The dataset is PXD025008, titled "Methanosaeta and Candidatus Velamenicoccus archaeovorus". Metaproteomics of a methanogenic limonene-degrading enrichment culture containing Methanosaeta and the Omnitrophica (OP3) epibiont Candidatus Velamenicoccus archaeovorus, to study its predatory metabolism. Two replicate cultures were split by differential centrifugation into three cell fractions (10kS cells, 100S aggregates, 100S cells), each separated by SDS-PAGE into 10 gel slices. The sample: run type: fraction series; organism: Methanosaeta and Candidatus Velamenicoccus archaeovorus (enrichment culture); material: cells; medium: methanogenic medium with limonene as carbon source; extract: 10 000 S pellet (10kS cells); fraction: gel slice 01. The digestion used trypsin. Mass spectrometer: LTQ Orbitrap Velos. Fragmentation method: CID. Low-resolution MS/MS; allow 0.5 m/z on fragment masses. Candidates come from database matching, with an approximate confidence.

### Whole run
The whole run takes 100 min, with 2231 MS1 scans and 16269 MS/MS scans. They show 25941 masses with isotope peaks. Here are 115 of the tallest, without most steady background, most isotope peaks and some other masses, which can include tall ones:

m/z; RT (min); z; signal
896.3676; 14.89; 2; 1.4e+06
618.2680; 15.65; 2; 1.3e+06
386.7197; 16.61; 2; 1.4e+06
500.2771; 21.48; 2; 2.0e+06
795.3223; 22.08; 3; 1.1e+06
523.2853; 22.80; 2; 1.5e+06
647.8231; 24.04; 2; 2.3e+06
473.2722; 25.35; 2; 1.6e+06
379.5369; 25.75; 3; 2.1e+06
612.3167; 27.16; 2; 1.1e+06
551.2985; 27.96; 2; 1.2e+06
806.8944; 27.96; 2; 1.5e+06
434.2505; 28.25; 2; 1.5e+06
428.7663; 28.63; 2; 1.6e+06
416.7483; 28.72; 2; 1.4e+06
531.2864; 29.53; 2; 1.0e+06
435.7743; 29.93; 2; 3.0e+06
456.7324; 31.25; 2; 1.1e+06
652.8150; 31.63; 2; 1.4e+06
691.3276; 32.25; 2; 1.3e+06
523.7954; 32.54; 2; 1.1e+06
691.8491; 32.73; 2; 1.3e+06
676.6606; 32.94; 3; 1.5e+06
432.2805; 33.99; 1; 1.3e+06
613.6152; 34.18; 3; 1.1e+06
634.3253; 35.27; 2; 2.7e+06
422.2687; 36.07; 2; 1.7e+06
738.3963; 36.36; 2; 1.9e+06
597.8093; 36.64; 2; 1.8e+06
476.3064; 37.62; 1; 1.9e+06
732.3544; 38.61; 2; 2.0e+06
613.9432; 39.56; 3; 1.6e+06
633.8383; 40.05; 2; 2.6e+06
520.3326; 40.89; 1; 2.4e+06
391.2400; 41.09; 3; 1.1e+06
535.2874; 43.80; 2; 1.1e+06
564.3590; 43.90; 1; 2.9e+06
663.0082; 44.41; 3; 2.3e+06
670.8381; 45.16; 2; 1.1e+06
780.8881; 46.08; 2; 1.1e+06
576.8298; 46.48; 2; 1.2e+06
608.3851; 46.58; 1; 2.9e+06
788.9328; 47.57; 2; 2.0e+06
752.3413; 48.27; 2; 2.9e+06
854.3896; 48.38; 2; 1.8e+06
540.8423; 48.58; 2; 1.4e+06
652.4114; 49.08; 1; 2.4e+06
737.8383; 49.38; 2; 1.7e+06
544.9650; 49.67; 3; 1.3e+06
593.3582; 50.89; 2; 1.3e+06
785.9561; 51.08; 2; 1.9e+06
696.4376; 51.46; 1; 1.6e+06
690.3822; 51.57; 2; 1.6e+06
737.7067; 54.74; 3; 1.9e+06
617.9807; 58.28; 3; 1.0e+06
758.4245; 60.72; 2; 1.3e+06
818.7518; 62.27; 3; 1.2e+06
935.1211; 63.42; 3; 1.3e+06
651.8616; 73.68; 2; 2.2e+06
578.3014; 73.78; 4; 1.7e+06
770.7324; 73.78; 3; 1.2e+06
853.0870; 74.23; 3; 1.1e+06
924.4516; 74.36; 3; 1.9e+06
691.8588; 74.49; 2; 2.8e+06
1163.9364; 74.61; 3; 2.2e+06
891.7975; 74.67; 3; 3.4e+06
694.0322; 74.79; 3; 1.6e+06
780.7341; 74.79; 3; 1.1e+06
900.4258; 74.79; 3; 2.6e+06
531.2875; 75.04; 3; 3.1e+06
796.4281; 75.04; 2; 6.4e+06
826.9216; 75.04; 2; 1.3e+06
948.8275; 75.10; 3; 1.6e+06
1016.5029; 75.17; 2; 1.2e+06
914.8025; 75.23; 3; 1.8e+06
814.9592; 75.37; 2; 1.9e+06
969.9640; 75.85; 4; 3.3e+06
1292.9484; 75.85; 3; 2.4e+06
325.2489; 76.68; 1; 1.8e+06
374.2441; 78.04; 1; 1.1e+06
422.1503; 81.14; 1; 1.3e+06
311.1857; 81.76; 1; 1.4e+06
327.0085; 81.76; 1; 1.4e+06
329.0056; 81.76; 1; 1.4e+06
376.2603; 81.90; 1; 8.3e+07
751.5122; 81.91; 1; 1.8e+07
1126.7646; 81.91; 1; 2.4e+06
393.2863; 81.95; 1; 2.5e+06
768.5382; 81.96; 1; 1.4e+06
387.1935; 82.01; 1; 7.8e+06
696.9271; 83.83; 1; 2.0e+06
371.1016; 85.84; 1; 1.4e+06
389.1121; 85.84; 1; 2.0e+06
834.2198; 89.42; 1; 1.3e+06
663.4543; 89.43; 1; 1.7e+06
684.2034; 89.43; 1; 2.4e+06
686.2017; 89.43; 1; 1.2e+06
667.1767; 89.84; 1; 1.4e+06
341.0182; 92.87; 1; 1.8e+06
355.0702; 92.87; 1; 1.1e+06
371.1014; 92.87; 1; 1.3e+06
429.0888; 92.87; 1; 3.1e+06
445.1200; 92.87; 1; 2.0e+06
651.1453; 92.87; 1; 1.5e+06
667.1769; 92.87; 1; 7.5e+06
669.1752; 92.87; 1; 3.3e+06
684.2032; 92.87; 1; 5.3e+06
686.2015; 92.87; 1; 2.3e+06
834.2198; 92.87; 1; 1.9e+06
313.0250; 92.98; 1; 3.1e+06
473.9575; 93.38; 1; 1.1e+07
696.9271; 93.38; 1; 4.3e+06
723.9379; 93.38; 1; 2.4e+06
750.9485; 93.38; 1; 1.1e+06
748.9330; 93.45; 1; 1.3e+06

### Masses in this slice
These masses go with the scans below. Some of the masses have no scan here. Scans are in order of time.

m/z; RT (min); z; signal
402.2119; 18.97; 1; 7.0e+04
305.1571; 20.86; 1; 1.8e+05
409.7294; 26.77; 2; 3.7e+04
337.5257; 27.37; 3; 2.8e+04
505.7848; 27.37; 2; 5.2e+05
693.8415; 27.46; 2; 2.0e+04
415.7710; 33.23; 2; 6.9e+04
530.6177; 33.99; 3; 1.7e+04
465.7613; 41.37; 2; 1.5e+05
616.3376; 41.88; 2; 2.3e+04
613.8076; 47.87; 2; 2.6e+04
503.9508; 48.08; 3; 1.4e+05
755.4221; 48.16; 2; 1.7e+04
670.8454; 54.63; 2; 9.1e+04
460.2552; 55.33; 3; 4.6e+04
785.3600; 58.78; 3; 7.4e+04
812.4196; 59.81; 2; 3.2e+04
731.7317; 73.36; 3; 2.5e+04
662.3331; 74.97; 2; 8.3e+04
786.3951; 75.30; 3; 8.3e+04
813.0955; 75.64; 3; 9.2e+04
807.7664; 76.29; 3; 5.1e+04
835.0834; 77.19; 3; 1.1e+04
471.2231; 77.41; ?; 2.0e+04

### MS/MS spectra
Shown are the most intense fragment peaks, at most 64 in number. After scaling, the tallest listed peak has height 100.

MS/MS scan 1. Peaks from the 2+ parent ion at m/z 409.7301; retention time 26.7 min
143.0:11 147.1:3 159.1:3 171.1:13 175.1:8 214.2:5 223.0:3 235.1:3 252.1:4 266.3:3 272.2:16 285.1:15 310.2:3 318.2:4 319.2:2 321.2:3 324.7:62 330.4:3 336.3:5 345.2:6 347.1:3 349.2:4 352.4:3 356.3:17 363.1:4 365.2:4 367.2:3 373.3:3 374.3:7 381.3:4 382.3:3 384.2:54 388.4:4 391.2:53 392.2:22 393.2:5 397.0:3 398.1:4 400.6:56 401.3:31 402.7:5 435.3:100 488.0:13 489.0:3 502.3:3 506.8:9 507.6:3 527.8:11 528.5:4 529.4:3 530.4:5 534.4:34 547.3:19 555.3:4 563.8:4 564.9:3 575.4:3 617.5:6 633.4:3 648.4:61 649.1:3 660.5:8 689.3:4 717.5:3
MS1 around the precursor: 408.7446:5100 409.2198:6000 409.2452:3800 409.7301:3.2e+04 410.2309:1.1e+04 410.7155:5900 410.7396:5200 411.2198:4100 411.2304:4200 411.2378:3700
Putative peptide: GLNVYPR [0.99]
Fragment assignments: y(1) (175.1) | y(2) (272.2) | y(3) (435.3) | y(4) (534.4) | y(5) (648.4) | y(5)^2 (324.7) | b(2) (171.1) | b(3) (285.1) | b(4) (384.2) | b(5) (547.3) | b(4)-NH3 (367.2) | a(2) (143.0) | parent-H2O^2 (400.6)

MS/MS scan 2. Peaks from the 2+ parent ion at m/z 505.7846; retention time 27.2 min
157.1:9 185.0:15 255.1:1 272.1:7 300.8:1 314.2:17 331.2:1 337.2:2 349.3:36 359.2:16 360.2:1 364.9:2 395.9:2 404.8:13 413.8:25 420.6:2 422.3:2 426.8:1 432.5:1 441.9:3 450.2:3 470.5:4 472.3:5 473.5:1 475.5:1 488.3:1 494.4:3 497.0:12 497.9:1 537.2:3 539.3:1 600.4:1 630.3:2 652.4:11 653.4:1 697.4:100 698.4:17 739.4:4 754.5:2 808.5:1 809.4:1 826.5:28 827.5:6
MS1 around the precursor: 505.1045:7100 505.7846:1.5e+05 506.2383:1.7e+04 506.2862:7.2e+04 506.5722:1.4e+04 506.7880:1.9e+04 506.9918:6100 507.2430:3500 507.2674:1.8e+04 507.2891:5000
Putative peptide: AIEPQLSPR [0.99]
Fragment assignments: y(2) (272.1) | y(3) (359.2) | y(4) (472.3) | y(6) (697.4) | y(6)^2 (349.3) | y(7) (826.5) | y(7)^2 (413.8) | y(8)^2 (470.5) | b(2) (185.0) | b(3) (314.2) | b(5) (539.3) | b(6) (652.4) | b(7) (739.4) | y(7)-H2O^2 (404.8) | a(2) or y(1)-H2O (157.1) | parent-H2O^2 (497.0) | y(3) isotope (360.2) | b(6) isotope (653.4) | y(6) isotope (698.4) | y(7) isotope (827.5)

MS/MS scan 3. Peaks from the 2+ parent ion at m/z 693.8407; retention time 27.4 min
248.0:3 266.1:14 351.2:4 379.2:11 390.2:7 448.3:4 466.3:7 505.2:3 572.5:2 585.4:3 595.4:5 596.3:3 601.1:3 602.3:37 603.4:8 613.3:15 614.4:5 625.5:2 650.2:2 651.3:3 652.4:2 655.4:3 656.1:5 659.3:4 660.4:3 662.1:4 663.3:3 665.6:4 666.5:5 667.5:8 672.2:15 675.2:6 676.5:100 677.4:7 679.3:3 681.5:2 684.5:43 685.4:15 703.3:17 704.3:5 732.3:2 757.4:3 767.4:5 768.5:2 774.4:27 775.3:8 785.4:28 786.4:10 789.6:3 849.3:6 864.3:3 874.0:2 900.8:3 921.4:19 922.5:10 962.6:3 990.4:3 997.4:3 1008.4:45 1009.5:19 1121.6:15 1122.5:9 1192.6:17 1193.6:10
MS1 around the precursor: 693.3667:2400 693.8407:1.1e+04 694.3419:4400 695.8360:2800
Putative peptide: GHAISFATPDQSR [0.99]
Fragment assignments: y(3) (390.2) | y(4) (505.2) | y(5) (602.3) | y(6) (703.3) | y(7) (774.4) | y(8) (921.4) | y(9) (1008.4) | y(10) (1121.6) | y(11) (1192.6) | b(3) (266.1) | b(4) (379.2) | b(5) (466.3) | b(6) (613.3) | b(8) (785.4) | b(10) (997.4) | y(9)-H2O (990.4) | b(3)-H2O (248.0) | b(5)-H2O (448.3) | b(6)-H2O (595.4) | b(7)-H2O (666.5) | b(8)-H2O (767.4) | a(4) (351.2) | y(5) isotope (603.4) | b(6) isotope (614.4) | y(6) isotope (704.3) | b(8)-H2O isotope (768.5) | y(7) isotope (775.3) | b(8) isotope (786.4) | y(8) isotope (922.5) | y(9) isotope (1009.5) | y(10) isotope (1122.5) | y(11) isotope (1193.6)

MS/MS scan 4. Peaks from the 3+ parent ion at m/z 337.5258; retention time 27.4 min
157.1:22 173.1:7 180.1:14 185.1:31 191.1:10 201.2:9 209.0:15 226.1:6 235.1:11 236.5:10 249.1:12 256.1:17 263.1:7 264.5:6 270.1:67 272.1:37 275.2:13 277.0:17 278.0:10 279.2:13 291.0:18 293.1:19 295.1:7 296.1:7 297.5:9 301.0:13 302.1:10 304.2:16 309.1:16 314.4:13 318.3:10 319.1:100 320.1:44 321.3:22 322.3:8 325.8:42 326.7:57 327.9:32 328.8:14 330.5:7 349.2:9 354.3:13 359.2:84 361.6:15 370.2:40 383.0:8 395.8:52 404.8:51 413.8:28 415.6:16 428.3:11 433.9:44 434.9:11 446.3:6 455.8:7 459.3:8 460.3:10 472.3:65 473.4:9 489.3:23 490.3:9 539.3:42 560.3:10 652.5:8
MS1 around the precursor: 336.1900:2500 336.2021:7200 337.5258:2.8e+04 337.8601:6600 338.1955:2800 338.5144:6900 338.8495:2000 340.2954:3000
Same neutral mass as scan 2, at another charge and at about the same time. Shared peaks include that scan's b(2), b(5), y(2), y(3), y(4), y(6)^2 and y(7)^2.
Putative peptide: AIEPQLSPR [0.99]
Fragment assignments: y(2) (272.1) | y(3) (359.2) | y(4) (472.3) | y(6)^2 (349.2) | y(7)^2 (413.8) | b(2) (185.1) | b(5) (539.3) | b(5)^2 (270.1) | b(6)^2 (326.7) | b(7)^2 (370.2) | b(3)-H2O (296.1) | a(2) or y(1)-H2O (157.1) | y(4) isotope (473.4)

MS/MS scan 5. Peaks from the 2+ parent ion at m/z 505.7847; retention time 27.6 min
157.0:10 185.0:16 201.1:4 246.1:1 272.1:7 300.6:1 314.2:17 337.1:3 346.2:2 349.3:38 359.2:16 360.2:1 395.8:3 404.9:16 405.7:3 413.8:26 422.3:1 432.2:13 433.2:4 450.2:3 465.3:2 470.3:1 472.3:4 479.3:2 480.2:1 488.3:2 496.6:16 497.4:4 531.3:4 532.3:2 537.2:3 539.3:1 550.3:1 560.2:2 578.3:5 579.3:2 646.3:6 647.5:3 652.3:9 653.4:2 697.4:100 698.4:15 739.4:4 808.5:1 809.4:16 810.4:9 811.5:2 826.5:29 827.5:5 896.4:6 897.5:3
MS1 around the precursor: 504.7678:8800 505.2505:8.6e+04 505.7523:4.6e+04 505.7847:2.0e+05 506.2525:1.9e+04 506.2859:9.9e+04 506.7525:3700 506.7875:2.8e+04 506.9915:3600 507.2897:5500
Same precursor as scan 2 and at about the same time. Recurring here: that scan's b(7), y(2), y(3), y(4), y(6), y(6)^2, y(7) and y(7)^2.
Putative peptide: AIEPQLSPR [0.99]
Fragment assignments: y(2) (272.1) | y(3) (359.2) | y(4) (472.3) | y(6) (697.4) | y(6)^2 (349.3) | y(7) (826.5) | y(7)^2 (413.8) | b(2) (185.0) | b(3) (314.2) | b(6) (652.3) | b(7) (739.4) | y(7)-NH3 (809.4) | y(7)-H2O^2 (404.9) | a(2) or y(1)-H2O (157.0) | parent-H2O^2 (496.6) | y(3) isotope (360.2) | b(6) isotope (653.4) | y(6) isotope (698.4) | y(7)-NH3 isotope (810.4) | y(7) isotope (827.5)

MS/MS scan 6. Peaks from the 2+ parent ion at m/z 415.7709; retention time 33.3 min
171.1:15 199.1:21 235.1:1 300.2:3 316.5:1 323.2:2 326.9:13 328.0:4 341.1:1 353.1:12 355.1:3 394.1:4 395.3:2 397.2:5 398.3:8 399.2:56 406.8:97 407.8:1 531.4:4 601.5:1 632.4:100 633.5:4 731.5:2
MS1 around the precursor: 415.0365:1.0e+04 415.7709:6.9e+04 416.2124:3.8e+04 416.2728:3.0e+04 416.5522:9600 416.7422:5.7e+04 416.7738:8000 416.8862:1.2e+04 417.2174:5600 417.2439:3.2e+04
Putative peptide: VVTLSALK [0.90]
Fragment assignments: y(5) (531.4) | y(6) (632.4) | y(7) (731.5) | b(2) (199.1) | b(3) (300.2) | a(2) (171.1) | parent-H2O^2 (406.8) | y(6) isotope (633.5)

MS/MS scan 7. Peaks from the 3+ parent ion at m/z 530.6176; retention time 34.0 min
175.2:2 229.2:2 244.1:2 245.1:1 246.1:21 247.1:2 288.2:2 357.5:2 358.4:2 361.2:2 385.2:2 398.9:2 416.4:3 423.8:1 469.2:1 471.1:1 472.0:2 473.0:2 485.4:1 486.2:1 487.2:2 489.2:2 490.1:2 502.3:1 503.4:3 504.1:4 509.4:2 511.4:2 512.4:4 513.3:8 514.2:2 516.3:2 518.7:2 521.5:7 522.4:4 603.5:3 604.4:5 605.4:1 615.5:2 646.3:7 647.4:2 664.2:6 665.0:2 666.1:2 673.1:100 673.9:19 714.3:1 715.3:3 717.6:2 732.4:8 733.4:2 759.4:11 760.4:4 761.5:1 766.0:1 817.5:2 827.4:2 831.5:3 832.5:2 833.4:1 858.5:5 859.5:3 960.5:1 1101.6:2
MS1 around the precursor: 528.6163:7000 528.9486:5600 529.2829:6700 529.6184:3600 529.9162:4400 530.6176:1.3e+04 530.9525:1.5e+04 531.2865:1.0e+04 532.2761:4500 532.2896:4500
Putative peptide: RIDGGFLVQDKDAR [0.99]
Fragment assignments: y(2) (246.1) | y(4) (489.2) | y(5) (604.4) | y(6) (732.4) | y(7) (831.5) | y(7)^2 (416.4) | y(11)^2 (603.5) | b(3) (385.2) | b(6) (646.3) | b(7) (759.4) | b(8) (858.5) | b(12)^2 (673.1) | y(6)-NH3 (715.3) | y(5) isotope (605.4) | b(6) isotope (647.4) | y(6) isotope (733.4) | b(7) isotope (760.4) | y(7) isotope (832.5) | b(8) isotope (859.5)

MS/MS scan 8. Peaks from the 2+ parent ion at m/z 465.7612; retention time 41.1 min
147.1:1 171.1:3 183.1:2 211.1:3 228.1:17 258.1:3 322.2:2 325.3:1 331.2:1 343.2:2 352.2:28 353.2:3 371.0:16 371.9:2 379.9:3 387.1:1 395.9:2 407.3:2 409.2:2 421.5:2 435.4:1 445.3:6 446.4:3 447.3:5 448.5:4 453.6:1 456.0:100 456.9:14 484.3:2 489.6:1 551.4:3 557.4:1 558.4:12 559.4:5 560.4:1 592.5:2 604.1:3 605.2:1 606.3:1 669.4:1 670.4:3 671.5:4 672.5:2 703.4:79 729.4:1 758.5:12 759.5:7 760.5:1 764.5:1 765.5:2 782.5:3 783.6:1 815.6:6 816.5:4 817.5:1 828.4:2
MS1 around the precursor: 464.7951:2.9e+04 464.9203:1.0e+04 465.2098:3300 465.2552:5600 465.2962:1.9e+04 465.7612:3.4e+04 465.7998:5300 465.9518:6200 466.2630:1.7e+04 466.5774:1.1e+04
Putative peptide: LNPGNIFR [0.95]
Fragment assignments: y(6) (703.4) | y(6)^2 (352.2) | y(7)^2 (409.2) | b(2) (228.1) | b(2)-NH3 (211.1)

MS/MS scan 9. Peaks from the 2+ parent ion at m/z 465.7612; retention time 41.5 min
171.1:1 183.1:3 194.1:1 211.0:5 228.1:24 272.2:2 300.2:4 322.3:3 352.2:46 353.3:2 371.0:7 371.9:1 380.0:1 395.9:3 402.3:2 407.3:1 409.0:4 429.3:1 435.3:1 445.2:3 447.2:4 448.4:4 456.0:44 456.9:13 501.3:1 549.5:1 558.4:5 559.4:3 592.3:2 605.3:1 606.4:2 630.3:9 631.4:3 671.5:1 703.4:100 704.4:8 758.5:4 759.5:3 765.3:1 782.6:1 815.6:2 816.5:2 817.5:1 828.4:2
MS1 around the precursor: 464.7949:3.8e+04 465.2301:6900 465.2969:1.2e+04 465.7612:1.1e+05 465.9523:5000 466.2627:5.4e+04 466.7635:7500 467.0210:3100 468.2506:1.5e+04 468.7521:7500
The same precursor as scan 8 and at about the same time. The peaks in common include that scan's b(2), y(6) and y(6)^2.
Putative peptide: LNPGNIFR [0.99]
Fragment assignments: y(2) (322.3) | y(5) (606.4) | y(6) (703.4) | y(6)^2 (352.2) | b(2) (228.1) | b(2)-NH3 (211.0) | b(6)-NH3 (592.3) | y(6) isotope (704.4)

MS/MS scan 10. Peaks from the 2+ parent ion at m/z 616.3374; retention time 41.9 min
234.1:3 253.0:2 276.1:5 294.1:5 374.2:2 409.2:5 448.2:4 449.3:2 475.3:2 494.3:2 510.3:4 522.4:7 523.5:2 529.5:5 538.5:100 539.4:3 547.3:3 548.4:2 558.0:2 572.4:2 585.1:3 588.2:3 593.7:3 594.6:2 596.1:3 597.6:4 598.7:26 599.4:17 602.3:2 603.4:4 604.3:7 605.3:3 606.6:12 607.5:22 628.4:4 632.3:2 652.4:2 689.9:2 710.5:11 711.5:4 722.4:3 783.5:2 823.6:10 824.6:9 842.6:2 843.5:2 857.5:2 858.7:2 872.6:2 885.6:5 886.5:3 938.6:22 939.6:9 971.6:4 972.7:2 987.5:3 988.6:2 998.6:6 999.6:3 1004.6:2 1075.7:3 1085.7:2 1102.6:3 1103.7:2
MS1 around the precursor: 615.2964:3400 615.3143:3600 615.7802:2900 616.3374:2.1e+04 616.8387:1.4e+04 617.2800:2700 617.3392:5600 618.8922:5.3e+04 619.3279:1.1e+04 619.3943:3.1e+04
Putative peptide: GVHDLSLYISK [0.99]
Fragment assignments: y(2) (234.1) | y(4) (510.3) | y(6) (710.5) | y(7) (823.6) | y(8) (938.6) | y(9) (1075.7) | y(9)^2 (538.5) | b(3) (294.1) | b(4) (409.2) | b(5) (522.4) | b(7) (722.4) | b(8) (885.6) | b(9) (998.6) | b(10) (1085.7) | b(3)-H2O (276.1) | a(5) (494.3) | a(8) (857.5) | parent-H2O^2 (607.5) | b(5) isotope (523.5) | y(6) isotope (711.5) | b(8) isotope (886.5) | y(8) isotope (939.6) | b(9) isotope (999.6)

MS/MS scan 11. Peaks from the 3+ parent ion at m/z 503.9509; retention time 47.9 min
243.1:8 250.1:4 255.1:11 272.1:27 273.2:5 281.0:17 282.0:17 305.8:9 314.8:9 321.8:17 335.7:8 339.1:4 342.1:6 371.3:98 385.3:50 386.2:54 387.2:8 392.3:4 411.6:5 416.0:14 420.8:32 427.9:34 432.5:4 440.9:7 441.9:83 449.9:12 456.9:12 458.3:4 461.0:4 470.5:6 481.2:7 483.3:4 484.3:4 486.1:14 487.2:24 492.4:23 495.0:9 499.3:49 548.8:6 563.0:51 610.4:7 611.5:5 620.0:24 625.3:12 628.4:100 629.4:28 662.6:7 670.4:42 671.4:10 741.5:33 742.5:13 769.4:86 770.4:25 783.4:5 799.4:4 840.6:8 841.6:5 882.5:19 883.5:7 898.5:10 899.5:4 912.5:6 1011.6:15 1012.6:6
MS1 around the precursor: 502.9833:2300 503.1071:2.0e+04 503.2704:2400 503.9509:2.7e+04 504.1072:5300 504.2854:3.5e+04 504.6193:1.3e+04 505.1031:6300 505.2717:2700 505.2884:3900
Putative peptide: ADDRLVVIEINPR [0.99]
Fragment assignments: y(2) (272.1) | y(3) (386.2) | y(4) (499.3) | y(5) (628.4) | y(5)^2 (314.8) | y(6) (741.5) | y(6)^2 (371.3) | y(7) (840.6) | y(7)^2 (420.8) | y(8)^2 (470.5) | y(11)^2 (662.6) | b(4) (458.3) | b(6) (670.4) | b(6)^2 (335.7) | b(7) (769.4) | b(7)^2 (385.3) | b(8) (882.5) | b(8)^2 (441.9) | b(9) (1011.6) | b(10)^2 (563.0) | b(11)^2 (620.0) | y(2)-NH3 (255.1) | y(5)-H2O (610.4) | y(3) isotope (387.2) | y(5) isotope (629.4) | b(6) isotope (671.4) | y(6) isotope (742.5) | b(7) isotope (770.4) | y(7) isotope (841.6) | b(8) isotope (883.5) | b(9) isotope (1012.6)

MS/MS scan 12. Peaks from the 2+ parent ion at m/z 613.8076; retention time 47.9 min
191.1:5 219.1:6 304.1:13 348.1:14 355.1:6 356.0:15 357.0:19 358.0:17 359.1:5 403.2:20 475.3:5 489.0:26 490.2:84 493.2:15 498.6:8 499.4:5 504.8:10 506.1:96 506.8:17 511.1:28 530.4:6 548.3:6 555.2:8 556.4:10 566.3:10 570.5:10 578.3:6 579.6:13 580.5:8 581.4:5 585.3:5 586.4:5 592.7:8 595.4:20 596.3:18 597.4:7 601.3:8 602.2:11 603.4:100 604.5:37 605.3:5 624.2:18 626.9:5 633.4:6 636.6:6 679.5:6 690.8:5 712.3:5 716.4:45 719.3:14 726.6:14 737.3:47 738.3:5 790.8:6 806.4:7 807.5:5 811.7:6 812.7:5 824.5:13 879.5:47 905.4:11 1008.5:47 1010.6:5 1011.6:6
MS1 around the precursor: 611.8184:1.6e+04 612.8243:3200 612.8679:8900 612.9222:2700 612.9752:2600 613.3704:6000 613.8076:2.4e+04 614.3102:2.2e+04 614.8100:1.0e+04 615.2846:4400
Putative peptide: SMEYIISVER [0.99]
Fragment assignments: y(2) (304.1) | y(3) (403.2) | y(4) (490.2) | y(5) (603.4) | y(6) (716.4) | y(7) (879.5) | y(8) (1008.5) | y(8)^2 (504.8) | y(9)^2 (570.5) | b(2) (219.1) | b(3) (348.1) | b(4) (511.1) | b(5) (624.2) | b(6) (737.3) | b(7) (824.5) | y(5)-H2O (585.3) | b(4)-H2O (493.2) | b(6)-H2O (719.3) | b(7)-H2O (806.4) | b(8)-H2O (905.4) | a(2) (191.1) | y(5) isotope (604.5) | b(6) isotope (738.3)

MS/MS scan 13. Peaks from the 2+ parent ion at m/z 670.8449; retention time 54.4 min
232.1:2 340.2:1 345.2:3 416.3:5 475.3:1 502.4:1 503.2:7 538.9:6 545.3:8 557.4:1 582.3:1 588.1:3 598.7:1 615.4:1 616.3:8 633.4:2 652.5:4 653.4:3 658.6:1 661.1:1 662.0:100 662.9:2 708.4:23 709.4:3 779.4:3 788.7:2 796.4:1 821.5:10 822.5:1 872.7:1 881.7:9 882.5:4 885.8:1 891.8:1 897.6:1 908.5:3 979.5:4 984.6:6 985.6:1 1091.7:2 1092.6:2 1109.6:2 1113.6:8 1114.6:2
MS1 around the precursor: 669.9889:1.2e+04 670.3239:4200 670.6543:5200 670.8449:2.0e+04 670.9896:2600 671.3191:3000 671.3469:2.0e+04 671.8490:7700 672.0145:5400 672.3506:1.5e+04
Putative peptide: QVEYLYEALGR [0.99]
Fragment assignments: y(2) (232.1) | y(3) (345.2) | y(4) (416.3) | y(5) (545.3) | y(6) (708.4) | y(7) (821.5) | y(8) (984.6) | y(9) (1113.6) | b(5) (633.4) | b(6) (796.4) | b(9) (1109.6) | b(3)-NH3 (340.2) | b(4)-NH3 (503.2) | b(5)-H2O (615.4) | b(5)-NH3 (616.3) | b(6)-NH3 (779.4) | b(7)-NH3 (908.5) | b(8)-NH3 (979.5) | parent-H2O^2 (662.0) | y(6) isotope (709.4) | y(7) isotope (822.5) | y(8) isotope (985.6) | y(9) isotope (1114.6)

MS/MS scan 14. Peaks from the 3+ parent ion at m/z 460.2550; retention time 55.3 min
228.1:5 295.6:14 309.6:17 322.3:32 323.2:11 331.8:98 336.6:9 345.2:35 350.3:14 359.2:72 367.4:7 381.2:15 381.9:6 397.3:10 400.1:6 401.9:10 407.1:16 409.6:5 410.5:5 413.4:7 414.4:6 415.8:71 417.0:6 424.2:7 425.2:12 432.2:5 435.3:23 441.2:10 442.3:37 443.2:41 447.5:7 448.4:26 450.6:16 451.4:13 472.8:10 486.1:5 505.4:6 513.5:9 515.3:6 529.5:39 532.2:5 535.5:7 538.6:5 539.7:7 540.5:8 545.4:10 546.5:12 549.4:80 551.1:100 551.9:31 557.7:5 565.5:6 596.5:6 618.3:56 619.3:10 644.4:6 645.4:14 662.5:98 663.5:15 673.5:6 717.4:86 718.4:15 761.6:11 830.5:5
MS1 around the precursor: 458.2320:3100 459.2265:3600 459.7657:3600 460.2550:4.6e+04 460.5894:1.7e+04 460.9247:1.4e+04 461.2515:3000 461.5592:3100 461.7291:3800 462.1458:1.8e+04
Putative peptide: M[Oxidation]KNDLVINLFR [0.99]
Fragment assignments: y(2) (322.3) | y(3) (435.3) | y(4) (549.4) | y(5) (662.5) | y(5)^2 (331.8) | y(6) (761.6) | y(6)^2 (381.2) | b(4) (505.4) | b(5) (618.3) | b(6) (717.4) | b(6)^2 (359.2) | b(7) (830.5) | b(7)^2 (415.8) | b(8)^2 (472.8) | b(9)^2 (529.5) | y(5)-NH3 (645.4) | b(6)-H2O^2 (350.3) | b(5) isotope (619.3) | y(5) isotope (663.5) | b(6) isotope (718.4)

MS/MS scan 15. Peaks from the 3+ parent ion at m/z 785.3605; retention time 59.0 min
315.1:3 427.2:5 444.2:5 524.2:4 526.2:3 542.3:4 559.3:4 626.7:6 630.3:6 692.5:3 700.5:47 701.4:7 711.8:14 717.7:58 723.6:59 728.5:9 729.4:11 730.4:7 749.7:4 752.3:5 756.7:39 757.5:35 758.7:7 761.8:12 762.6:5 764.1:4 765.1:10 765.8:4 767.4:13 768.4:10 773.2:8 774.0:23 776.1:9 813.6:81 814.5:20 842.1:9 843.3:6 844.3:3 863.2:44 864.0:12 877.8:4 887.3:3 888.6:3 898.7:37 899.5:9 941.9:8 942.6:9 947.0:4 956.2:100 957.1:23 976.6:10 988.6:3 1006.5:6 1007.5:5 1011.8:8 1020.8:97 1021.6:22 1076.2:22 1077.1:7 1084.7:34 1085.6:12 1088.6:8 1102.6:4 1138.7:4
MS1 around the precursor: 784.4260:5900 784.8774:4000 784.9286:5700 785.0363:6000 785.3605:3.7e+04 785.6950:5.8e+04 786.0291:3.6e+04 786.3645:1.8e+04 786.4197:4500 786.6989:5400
Putative peptide: ADQEDAVIIFDHNESQYGFR [0.99]
Fragment assignments: y(10)^2 (626.7) | y(11)^2 (700.5) | y(12)^2 (756.7) | y(13)^2 (813.6) | y(14)^2 (863.2) | y(15)^2 (898.7) | y(16)^2 (956.2) | y(17)^2 (1020.8) | y(18)^2 (1084.7) | y(18)^3 (723.6) | y(19)^3 (761.8) | b(3) (315.1) | b(4) (444.2) | b(5) (559.3) | b(6) (630.3) | b(7) (729.4) | b(10) (1102.6) | b(17)^2 (988.6) | y(4)-H2O (524.2) | b(4)-NH3 (427.2)

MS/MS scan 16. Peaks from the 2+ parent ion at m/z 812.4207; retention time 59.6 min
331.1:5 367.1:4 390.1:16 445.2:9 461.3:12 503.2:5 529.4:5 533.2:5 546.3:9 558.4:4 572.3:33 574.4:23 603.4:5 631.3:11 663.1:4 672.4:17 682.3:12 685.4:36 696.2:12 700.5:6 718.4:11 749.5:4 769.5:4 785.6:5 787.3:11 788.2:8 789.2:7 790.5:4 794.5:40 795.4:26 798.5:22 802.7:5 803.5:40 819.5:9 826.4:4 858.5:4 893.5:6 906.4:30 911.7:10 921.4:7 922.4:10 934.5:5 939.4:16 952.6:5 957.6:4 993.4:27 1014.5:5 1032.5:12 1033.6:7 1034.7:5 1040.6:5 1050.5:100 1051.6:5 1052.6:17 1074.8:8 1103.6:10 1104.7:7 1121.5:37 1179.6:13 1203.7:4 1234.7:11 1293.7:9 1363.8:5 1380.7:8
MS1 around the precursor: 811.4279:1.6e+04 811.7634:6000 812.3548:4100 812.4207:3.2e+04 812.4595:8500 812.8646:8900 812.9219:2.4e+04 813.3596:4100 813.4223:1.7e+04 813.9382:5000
Putative peptide: IFELAGSSFNINSPK [0.99]
Fragment assignments: y(3) (331.1) | y(4) (445.2) | y(5) (558.4) | y(6) (672.4) | y(7) (819.5) | y(8) (906.4) | y(9) (993.4) | y(10) (1050.5) | y(11) (1121.5) | y(12) (1234.7) | y(13)^2 (682.3) | b(3) (390.1) | b(4) (503.2) | b(5) (574.4) | b(6) (631.3) | b(7) (718.4) | b(9) (952.6) | b(11) (1179.6) | b(12) (1293.7) | b(13) (1380.7) | y(10)-H2O (1032.5) | y(11)-H2O (1103.6) | b(7)-H2O (700.5) | b(9)-H2O (934.5) | a(5) (546.3) | a(6) (603.4) | parent-H2O^2 (803.5) | y(10) isotope (1051.6) | y(11)-H2O isotope (1104.7)

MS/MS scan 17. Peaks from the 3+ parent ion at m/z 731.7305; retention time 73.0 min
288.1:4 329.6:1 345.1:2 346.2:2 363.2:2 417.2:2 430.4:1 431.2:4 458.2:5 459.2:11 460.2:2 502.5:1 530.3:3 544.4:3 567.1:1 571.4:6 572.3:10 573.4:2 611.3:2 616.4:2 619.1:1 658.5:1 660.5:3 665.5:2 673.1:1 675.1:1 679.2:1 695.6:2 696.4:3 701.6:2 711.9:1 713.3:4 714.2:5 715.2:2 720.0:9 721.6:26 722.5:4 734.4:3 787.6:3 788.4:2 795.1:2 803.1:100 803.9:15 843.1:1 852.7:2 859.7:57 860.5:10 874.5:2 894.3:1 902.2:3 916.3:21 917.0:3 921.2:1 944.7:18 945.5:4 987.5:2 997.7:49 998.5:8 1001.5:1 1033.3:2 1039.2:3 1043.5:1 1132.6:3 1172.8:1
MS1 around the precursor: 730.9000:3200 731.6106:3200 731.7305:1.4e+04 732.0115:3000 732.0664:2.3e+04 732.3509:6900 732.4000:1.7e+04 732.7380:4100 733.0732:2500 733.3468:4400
Putative peptide: QAYLIYPLVEESEKLELR [0.99]
Fragment assignments: y(2) (288.1) | y(4) (530.3) | y(6) (787.6) | y(7) (874.5) | y(9) (1132.6) | y(12)^2 (721.6) | y(13)^2 (803.1) | y(14)^2 (859.7) | y(15)^2 (916.3) | y(16)^2 (997.7) | y(16)^3 (665.5) | y(17)^2 (1033.3) | b(3) (363.2) | b(11)^2 (660.5) | b(4)-H2O (458.2) | b(4)-NH3 (459.2) | b(5)-H2O (571.4) | b(5)-NH3 (572.3) | b(6)-H2O (734.4) | b(16)-H2O^2 (944.7) | b(4)-NH3 isotope (460.2) | b(5)-NH3 isotope (573.4)

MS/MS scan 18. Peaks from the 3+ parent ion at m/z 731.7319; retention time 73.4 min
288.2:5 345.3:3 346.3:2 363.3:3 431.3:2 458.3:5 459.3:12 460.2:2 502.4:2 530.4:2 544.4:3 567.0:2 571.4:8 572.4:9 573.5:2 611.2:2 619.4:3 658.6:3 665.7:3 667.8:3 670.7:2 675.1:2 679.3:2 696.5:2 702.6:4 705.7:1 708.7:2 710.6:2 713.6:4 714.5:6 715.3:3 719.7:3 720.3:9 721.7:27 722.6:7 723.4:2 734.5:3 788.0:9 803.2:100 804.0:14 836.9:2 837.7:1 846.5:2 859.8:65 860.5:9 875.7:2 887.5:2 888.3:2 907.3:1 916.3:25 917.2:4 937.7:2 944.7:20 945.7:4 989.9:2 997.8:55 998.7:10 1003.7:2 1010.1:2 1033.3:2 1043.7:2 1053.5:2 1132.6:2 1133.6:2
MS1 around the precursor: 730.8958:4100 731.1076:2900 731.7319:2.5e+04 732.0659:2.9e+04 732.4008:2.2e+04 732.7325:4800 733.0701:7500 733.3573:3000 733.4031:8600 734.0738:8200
Same precursor as scan 17 and at about the same time. Recurring here: that scan's b(3), y(2), y(9), y(12)^2, y(13)^2, y(14)^2, y(15)^2 and y(16)^2.
Putative peptide: QAYLIYPLVEESEKLELR [0.99]
Fragment assignments: y(2) (288.2) | y(5) (658.6) | y(8)^2 (502.4) | y(9) (1132.6) | y(12)^2 (721.7) | y(13)^2 (803.2) | y(14)^2 (859.8) | y(15)^2 (916.3) | y(16)^2 (997.8) | b(3) (363.3) | b(3)-H2O (345.3) | b(4)-H2O (458.3) | b(4)-NH3 (459.3) | b(5)-H2O (571.4) | b(5)-NH3 (572.4) | b(6)-H2O (734.5) | b(16)-H2O^2 or b(8)-H2O (944.7) | b(4)-NH3 isotope (460.2) | b(5)-NH3 isotope (573.5) | y(9) isotope (1133.6)

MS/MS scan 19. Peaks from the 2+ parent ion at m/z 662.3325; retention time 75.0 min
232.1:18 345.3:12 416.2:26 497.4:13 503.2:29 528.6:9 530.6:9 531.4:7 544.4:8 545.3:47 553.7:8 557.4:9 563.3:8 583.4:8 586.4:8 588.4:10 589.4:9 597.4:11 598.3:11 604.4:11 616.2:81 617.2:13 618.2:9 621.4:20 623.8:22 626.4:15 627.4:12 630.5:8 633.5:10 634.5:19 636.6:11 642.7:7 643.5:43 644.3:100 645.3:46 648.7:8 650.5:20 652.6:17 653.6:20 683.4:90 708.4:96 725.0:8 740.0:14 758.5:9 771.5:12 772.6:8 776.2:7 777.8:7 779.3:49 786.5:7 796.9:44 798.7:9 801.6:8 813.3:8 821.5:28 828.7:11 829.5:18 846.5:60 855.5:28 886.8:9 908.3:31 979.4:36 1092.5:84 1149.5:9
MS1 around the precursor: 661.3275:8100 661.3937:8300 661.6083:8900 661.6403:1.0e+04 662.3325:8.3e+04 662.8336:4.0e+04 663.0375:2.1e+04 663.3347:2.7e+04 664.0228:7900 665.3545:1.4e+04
Compared with scan 13, this peptide measures about 17.02 Da lighter. The peaks in common include that scan's y(2), y(3), y(4), y(5), y(6) and y(7). Shifted by that mass: scan 13's b(5) to 616.2, b(6) to 779.3, b(9) to 1092.5.
Putative peptide: [Gln->pyro-Glu]-QVEYLYEALGR [0.99]
Fragment assignments: y(2) (232.1) | y(3) (345.3) | y(4) (416.2) | y(5) (545.3) | y(6) (708.4) | y(7) (821.5) | y(9)^2 (557.4) | b(4) (503.2) | b(5) (616.2) | b(6) (779.3) | b(7) (908.3) | b(8) (979.4) | b(9) (1092.5) | b(10) (1149.5) | parent-H2O^2 (653.6) | b(5) isotope (617.2)

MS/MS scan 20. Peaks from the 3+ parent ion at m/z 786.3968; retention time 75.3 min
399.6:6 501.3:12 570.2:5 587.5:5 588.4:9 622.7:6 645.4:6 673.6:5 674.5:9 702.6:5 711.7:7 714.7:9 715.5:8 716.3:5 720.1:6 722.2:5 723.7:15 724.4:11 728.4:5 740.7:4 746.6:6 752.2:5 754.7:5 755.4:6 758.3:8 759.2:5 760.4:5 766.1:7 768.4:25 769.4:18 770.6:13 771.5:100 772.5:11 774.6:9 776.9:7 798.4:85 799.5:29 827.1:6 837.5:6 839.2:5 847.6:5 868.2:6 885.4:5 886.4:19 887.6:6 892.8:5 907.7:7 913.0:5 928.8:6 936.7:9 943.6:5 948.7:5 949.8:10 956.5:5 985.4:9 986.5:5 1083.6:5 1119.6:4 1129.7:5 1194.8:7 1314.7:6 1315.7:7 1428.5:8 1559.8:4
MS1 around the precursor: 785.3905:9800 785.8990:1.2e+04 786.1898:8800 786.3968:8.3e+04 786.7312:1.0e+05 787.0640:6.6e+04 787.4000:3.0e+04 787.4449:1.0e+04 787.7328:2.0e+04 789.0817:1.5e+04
Putative peptide: MTIQEAYVFFDTLPLSPQEK [0.90]
Fragment assignments: y(4) (501.3) | y(5) (588.4) | y(7) (798.4) | y(12)^2 (711.7) | b(6) (674.5) | b(7) (837.5) | b(8) (936.7) | b(9) (1083.6) | b(11)^2 (673.6) | b(12)^2 (723.7) | b(13) (1559.8) | b(13)-H2O^2 (771.5) | y(7) isotope (799.5)

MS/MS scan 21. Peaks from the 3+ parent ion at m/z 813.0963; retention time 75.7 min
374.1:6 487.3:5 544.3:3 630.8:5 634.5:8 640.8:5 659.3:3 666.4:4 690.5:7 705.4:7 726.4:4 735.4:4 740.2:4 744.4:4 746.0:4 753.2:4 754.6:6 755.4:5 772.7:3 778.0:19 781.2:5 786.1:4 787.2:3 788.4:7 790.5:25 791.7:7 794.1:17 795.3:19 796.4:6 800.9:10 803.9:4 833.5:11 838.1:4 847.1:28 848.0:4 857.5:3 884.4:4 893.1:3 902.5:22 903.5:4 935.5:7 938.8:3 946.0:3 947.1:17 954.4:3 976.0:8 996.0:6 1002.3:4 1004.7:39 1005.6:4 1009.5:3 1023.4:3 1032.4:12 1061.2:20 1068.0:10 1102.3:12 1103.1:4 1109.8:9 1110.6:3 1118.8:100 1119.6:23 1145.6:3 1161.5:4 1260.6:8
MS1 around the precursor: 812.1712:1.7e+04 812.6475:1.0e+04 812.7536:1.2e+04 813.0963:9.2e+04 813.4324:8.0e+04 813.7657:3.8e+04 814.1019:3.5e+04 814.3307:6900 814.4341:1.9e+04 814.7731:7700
Putative peptide: LLDM[Oxidation]GLEPYLVASSVQAFIAQR [0.90]
Fragment assignments: y(3) (374.1) | y(4) (487.3) | y(5) (634.5) | y(6) (705.4) | y(7) (833.5) | b(6) (659.3) | b(7) (788.4) | b(10) (1161.5) | b(11) (1260.6) | b(12)^2 (666.4) | b(17)^2 (902.5) | b(18)^2 (976.0) | b(19)^2 (1032.4) | b(20)^2 (1068.0) | b(15)-H2O^2 (794.1)

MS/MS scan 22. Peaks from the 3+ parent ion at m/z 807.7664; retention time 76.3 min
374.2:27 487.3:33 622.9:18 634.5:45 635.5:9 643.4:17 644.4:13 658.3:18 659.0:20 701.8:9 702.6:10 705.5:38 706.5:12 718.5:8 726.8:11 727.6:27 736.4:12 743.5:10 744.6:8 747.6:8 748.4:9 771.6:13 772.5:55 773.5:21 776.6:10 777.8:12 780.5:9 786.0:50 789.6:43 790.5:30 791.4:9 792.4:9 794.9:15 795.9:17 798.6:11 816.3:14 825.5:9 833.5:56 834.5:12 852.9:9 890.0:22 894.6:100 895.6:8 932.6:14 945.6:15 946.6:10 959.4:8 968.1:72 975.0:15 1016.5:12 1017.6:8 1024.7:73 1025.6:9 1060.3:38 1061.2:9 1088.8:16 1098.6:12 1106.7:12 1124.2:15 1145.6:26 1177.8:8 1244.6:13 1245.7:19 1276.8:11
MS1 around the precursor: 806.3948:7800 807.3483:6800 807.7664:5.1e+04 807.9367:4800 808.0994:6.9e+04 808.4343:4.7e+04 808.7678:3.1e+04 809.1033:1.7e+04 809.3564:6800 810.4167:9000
Against scan 21, this peptide measures about 15.99 Da lighter. The peaks in common include scan 21's y(3), y(4), y(5), y(6) and y(7). Moved by the same mass, divided by the ion's charge: that scan's b(6) to 643.4, b(7) to 772.5, b(10) to 1145.6, b(11) to 1244.6, b(12)^2 to 658.3.
Putative peptide: LLDMGLEPYLVASSVQAFIAQR [0.99]
Fragment assignments: y(3) (374.2) | y(4) (487.3) | y(5) (634.5) | y(6) (705.5) | y(7) (833.5) | y(8) (932.6) | y(10) (1106.7) | y(11) (1177.8) | y(12) (1276.8) | y(15)^2 (825.5) | y(16)^2 (890.0) | y(18)^2 (975.0) | y(20)^2 (1098.6) | b(6) (643.4) | b(7) (772.5) | b(10) (1145.6) | b(11) (1244.6) | b(11)^2 (622.9) | b(12)^2 (658.3) | b(15)^2 (794.9) | b(17)^2 (894.6) | b(18)^2 (968.1) | b(19)^2 (1024.7) | b(20)^2 (1060.3) | b(21)^2 (1124.2) | b(14)-H2O^2 (736.4) | b(15)-H2O^2 (786.0) | y(5) isotope (635.5) | y(6) isotope (706.5) | b(7) isotope (773.5) | y(7) isotope (834.5)

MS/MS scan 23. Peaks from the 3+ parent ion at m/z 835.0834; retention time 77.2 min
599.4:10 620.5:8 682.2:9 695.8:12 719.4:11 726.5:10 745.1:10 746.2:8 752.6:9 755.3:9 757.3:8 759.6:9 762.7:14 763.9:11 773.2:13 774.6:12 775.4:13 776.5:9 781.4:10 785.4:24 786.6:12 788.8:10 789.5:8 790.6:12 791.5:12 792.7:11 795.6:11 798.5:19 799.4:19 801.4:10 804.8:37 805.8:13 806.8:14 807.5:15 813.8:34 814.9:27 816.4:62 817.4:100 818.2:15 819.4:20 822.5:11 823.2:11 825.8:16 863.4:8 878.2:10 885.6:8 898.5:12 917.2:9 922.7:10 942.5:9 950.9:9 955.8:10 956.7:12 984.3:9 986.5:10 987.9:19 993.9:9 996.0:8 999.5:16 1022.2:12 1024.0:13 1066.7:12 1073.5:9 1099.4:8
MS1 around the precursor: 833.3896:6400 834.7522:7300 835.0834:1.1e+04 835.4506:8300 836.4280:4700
Putative peptide: no confident match

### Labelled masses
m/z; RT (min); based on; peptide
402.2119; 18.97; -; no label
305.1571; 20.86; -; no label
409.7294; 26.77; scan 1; GLNVYPR
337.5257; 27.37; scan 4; AIEPQLSPR
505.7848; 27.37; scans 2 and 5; AIEPQLSPR
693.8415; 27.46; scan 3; GHAISFATPDQSR
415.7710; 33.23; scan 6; VVTLSALK
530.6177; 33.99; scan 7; RIDGGFLVQDKDAR
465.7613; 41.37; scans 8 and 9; LNPGNIFR
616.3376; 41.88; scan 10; GVHDLSLYISK
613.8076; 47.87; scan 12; SMEYIISVER
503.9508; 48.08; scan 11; ADDRLVVIEINPR
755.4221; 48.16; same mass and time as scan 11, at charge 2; ADDRLVVIEINPR
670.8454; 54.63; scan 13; QVEYLYEALGR
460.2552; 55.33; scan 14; M[Oxidation]KNDLVINLFR
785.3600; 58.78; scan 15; ADQEDAVIIFDHNESQYGFR
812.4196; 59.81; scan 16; IFELAGSSFNINSPK
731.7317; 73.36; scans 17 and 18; QAYLIYPLVEESEKLELR
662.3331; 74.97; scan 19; [Gln->pyro-Glu]-QVEYLYEALGR
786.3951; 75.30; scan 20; MTIQEAYVFFDTLPLSPQEK
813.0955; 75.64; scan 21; LLDM[Oxidation]GLEPYLVASSVQAFIAQR
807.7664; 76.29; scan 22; LLDMGLEPYLVASSVQAFIAQR
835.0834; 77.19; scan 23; no label
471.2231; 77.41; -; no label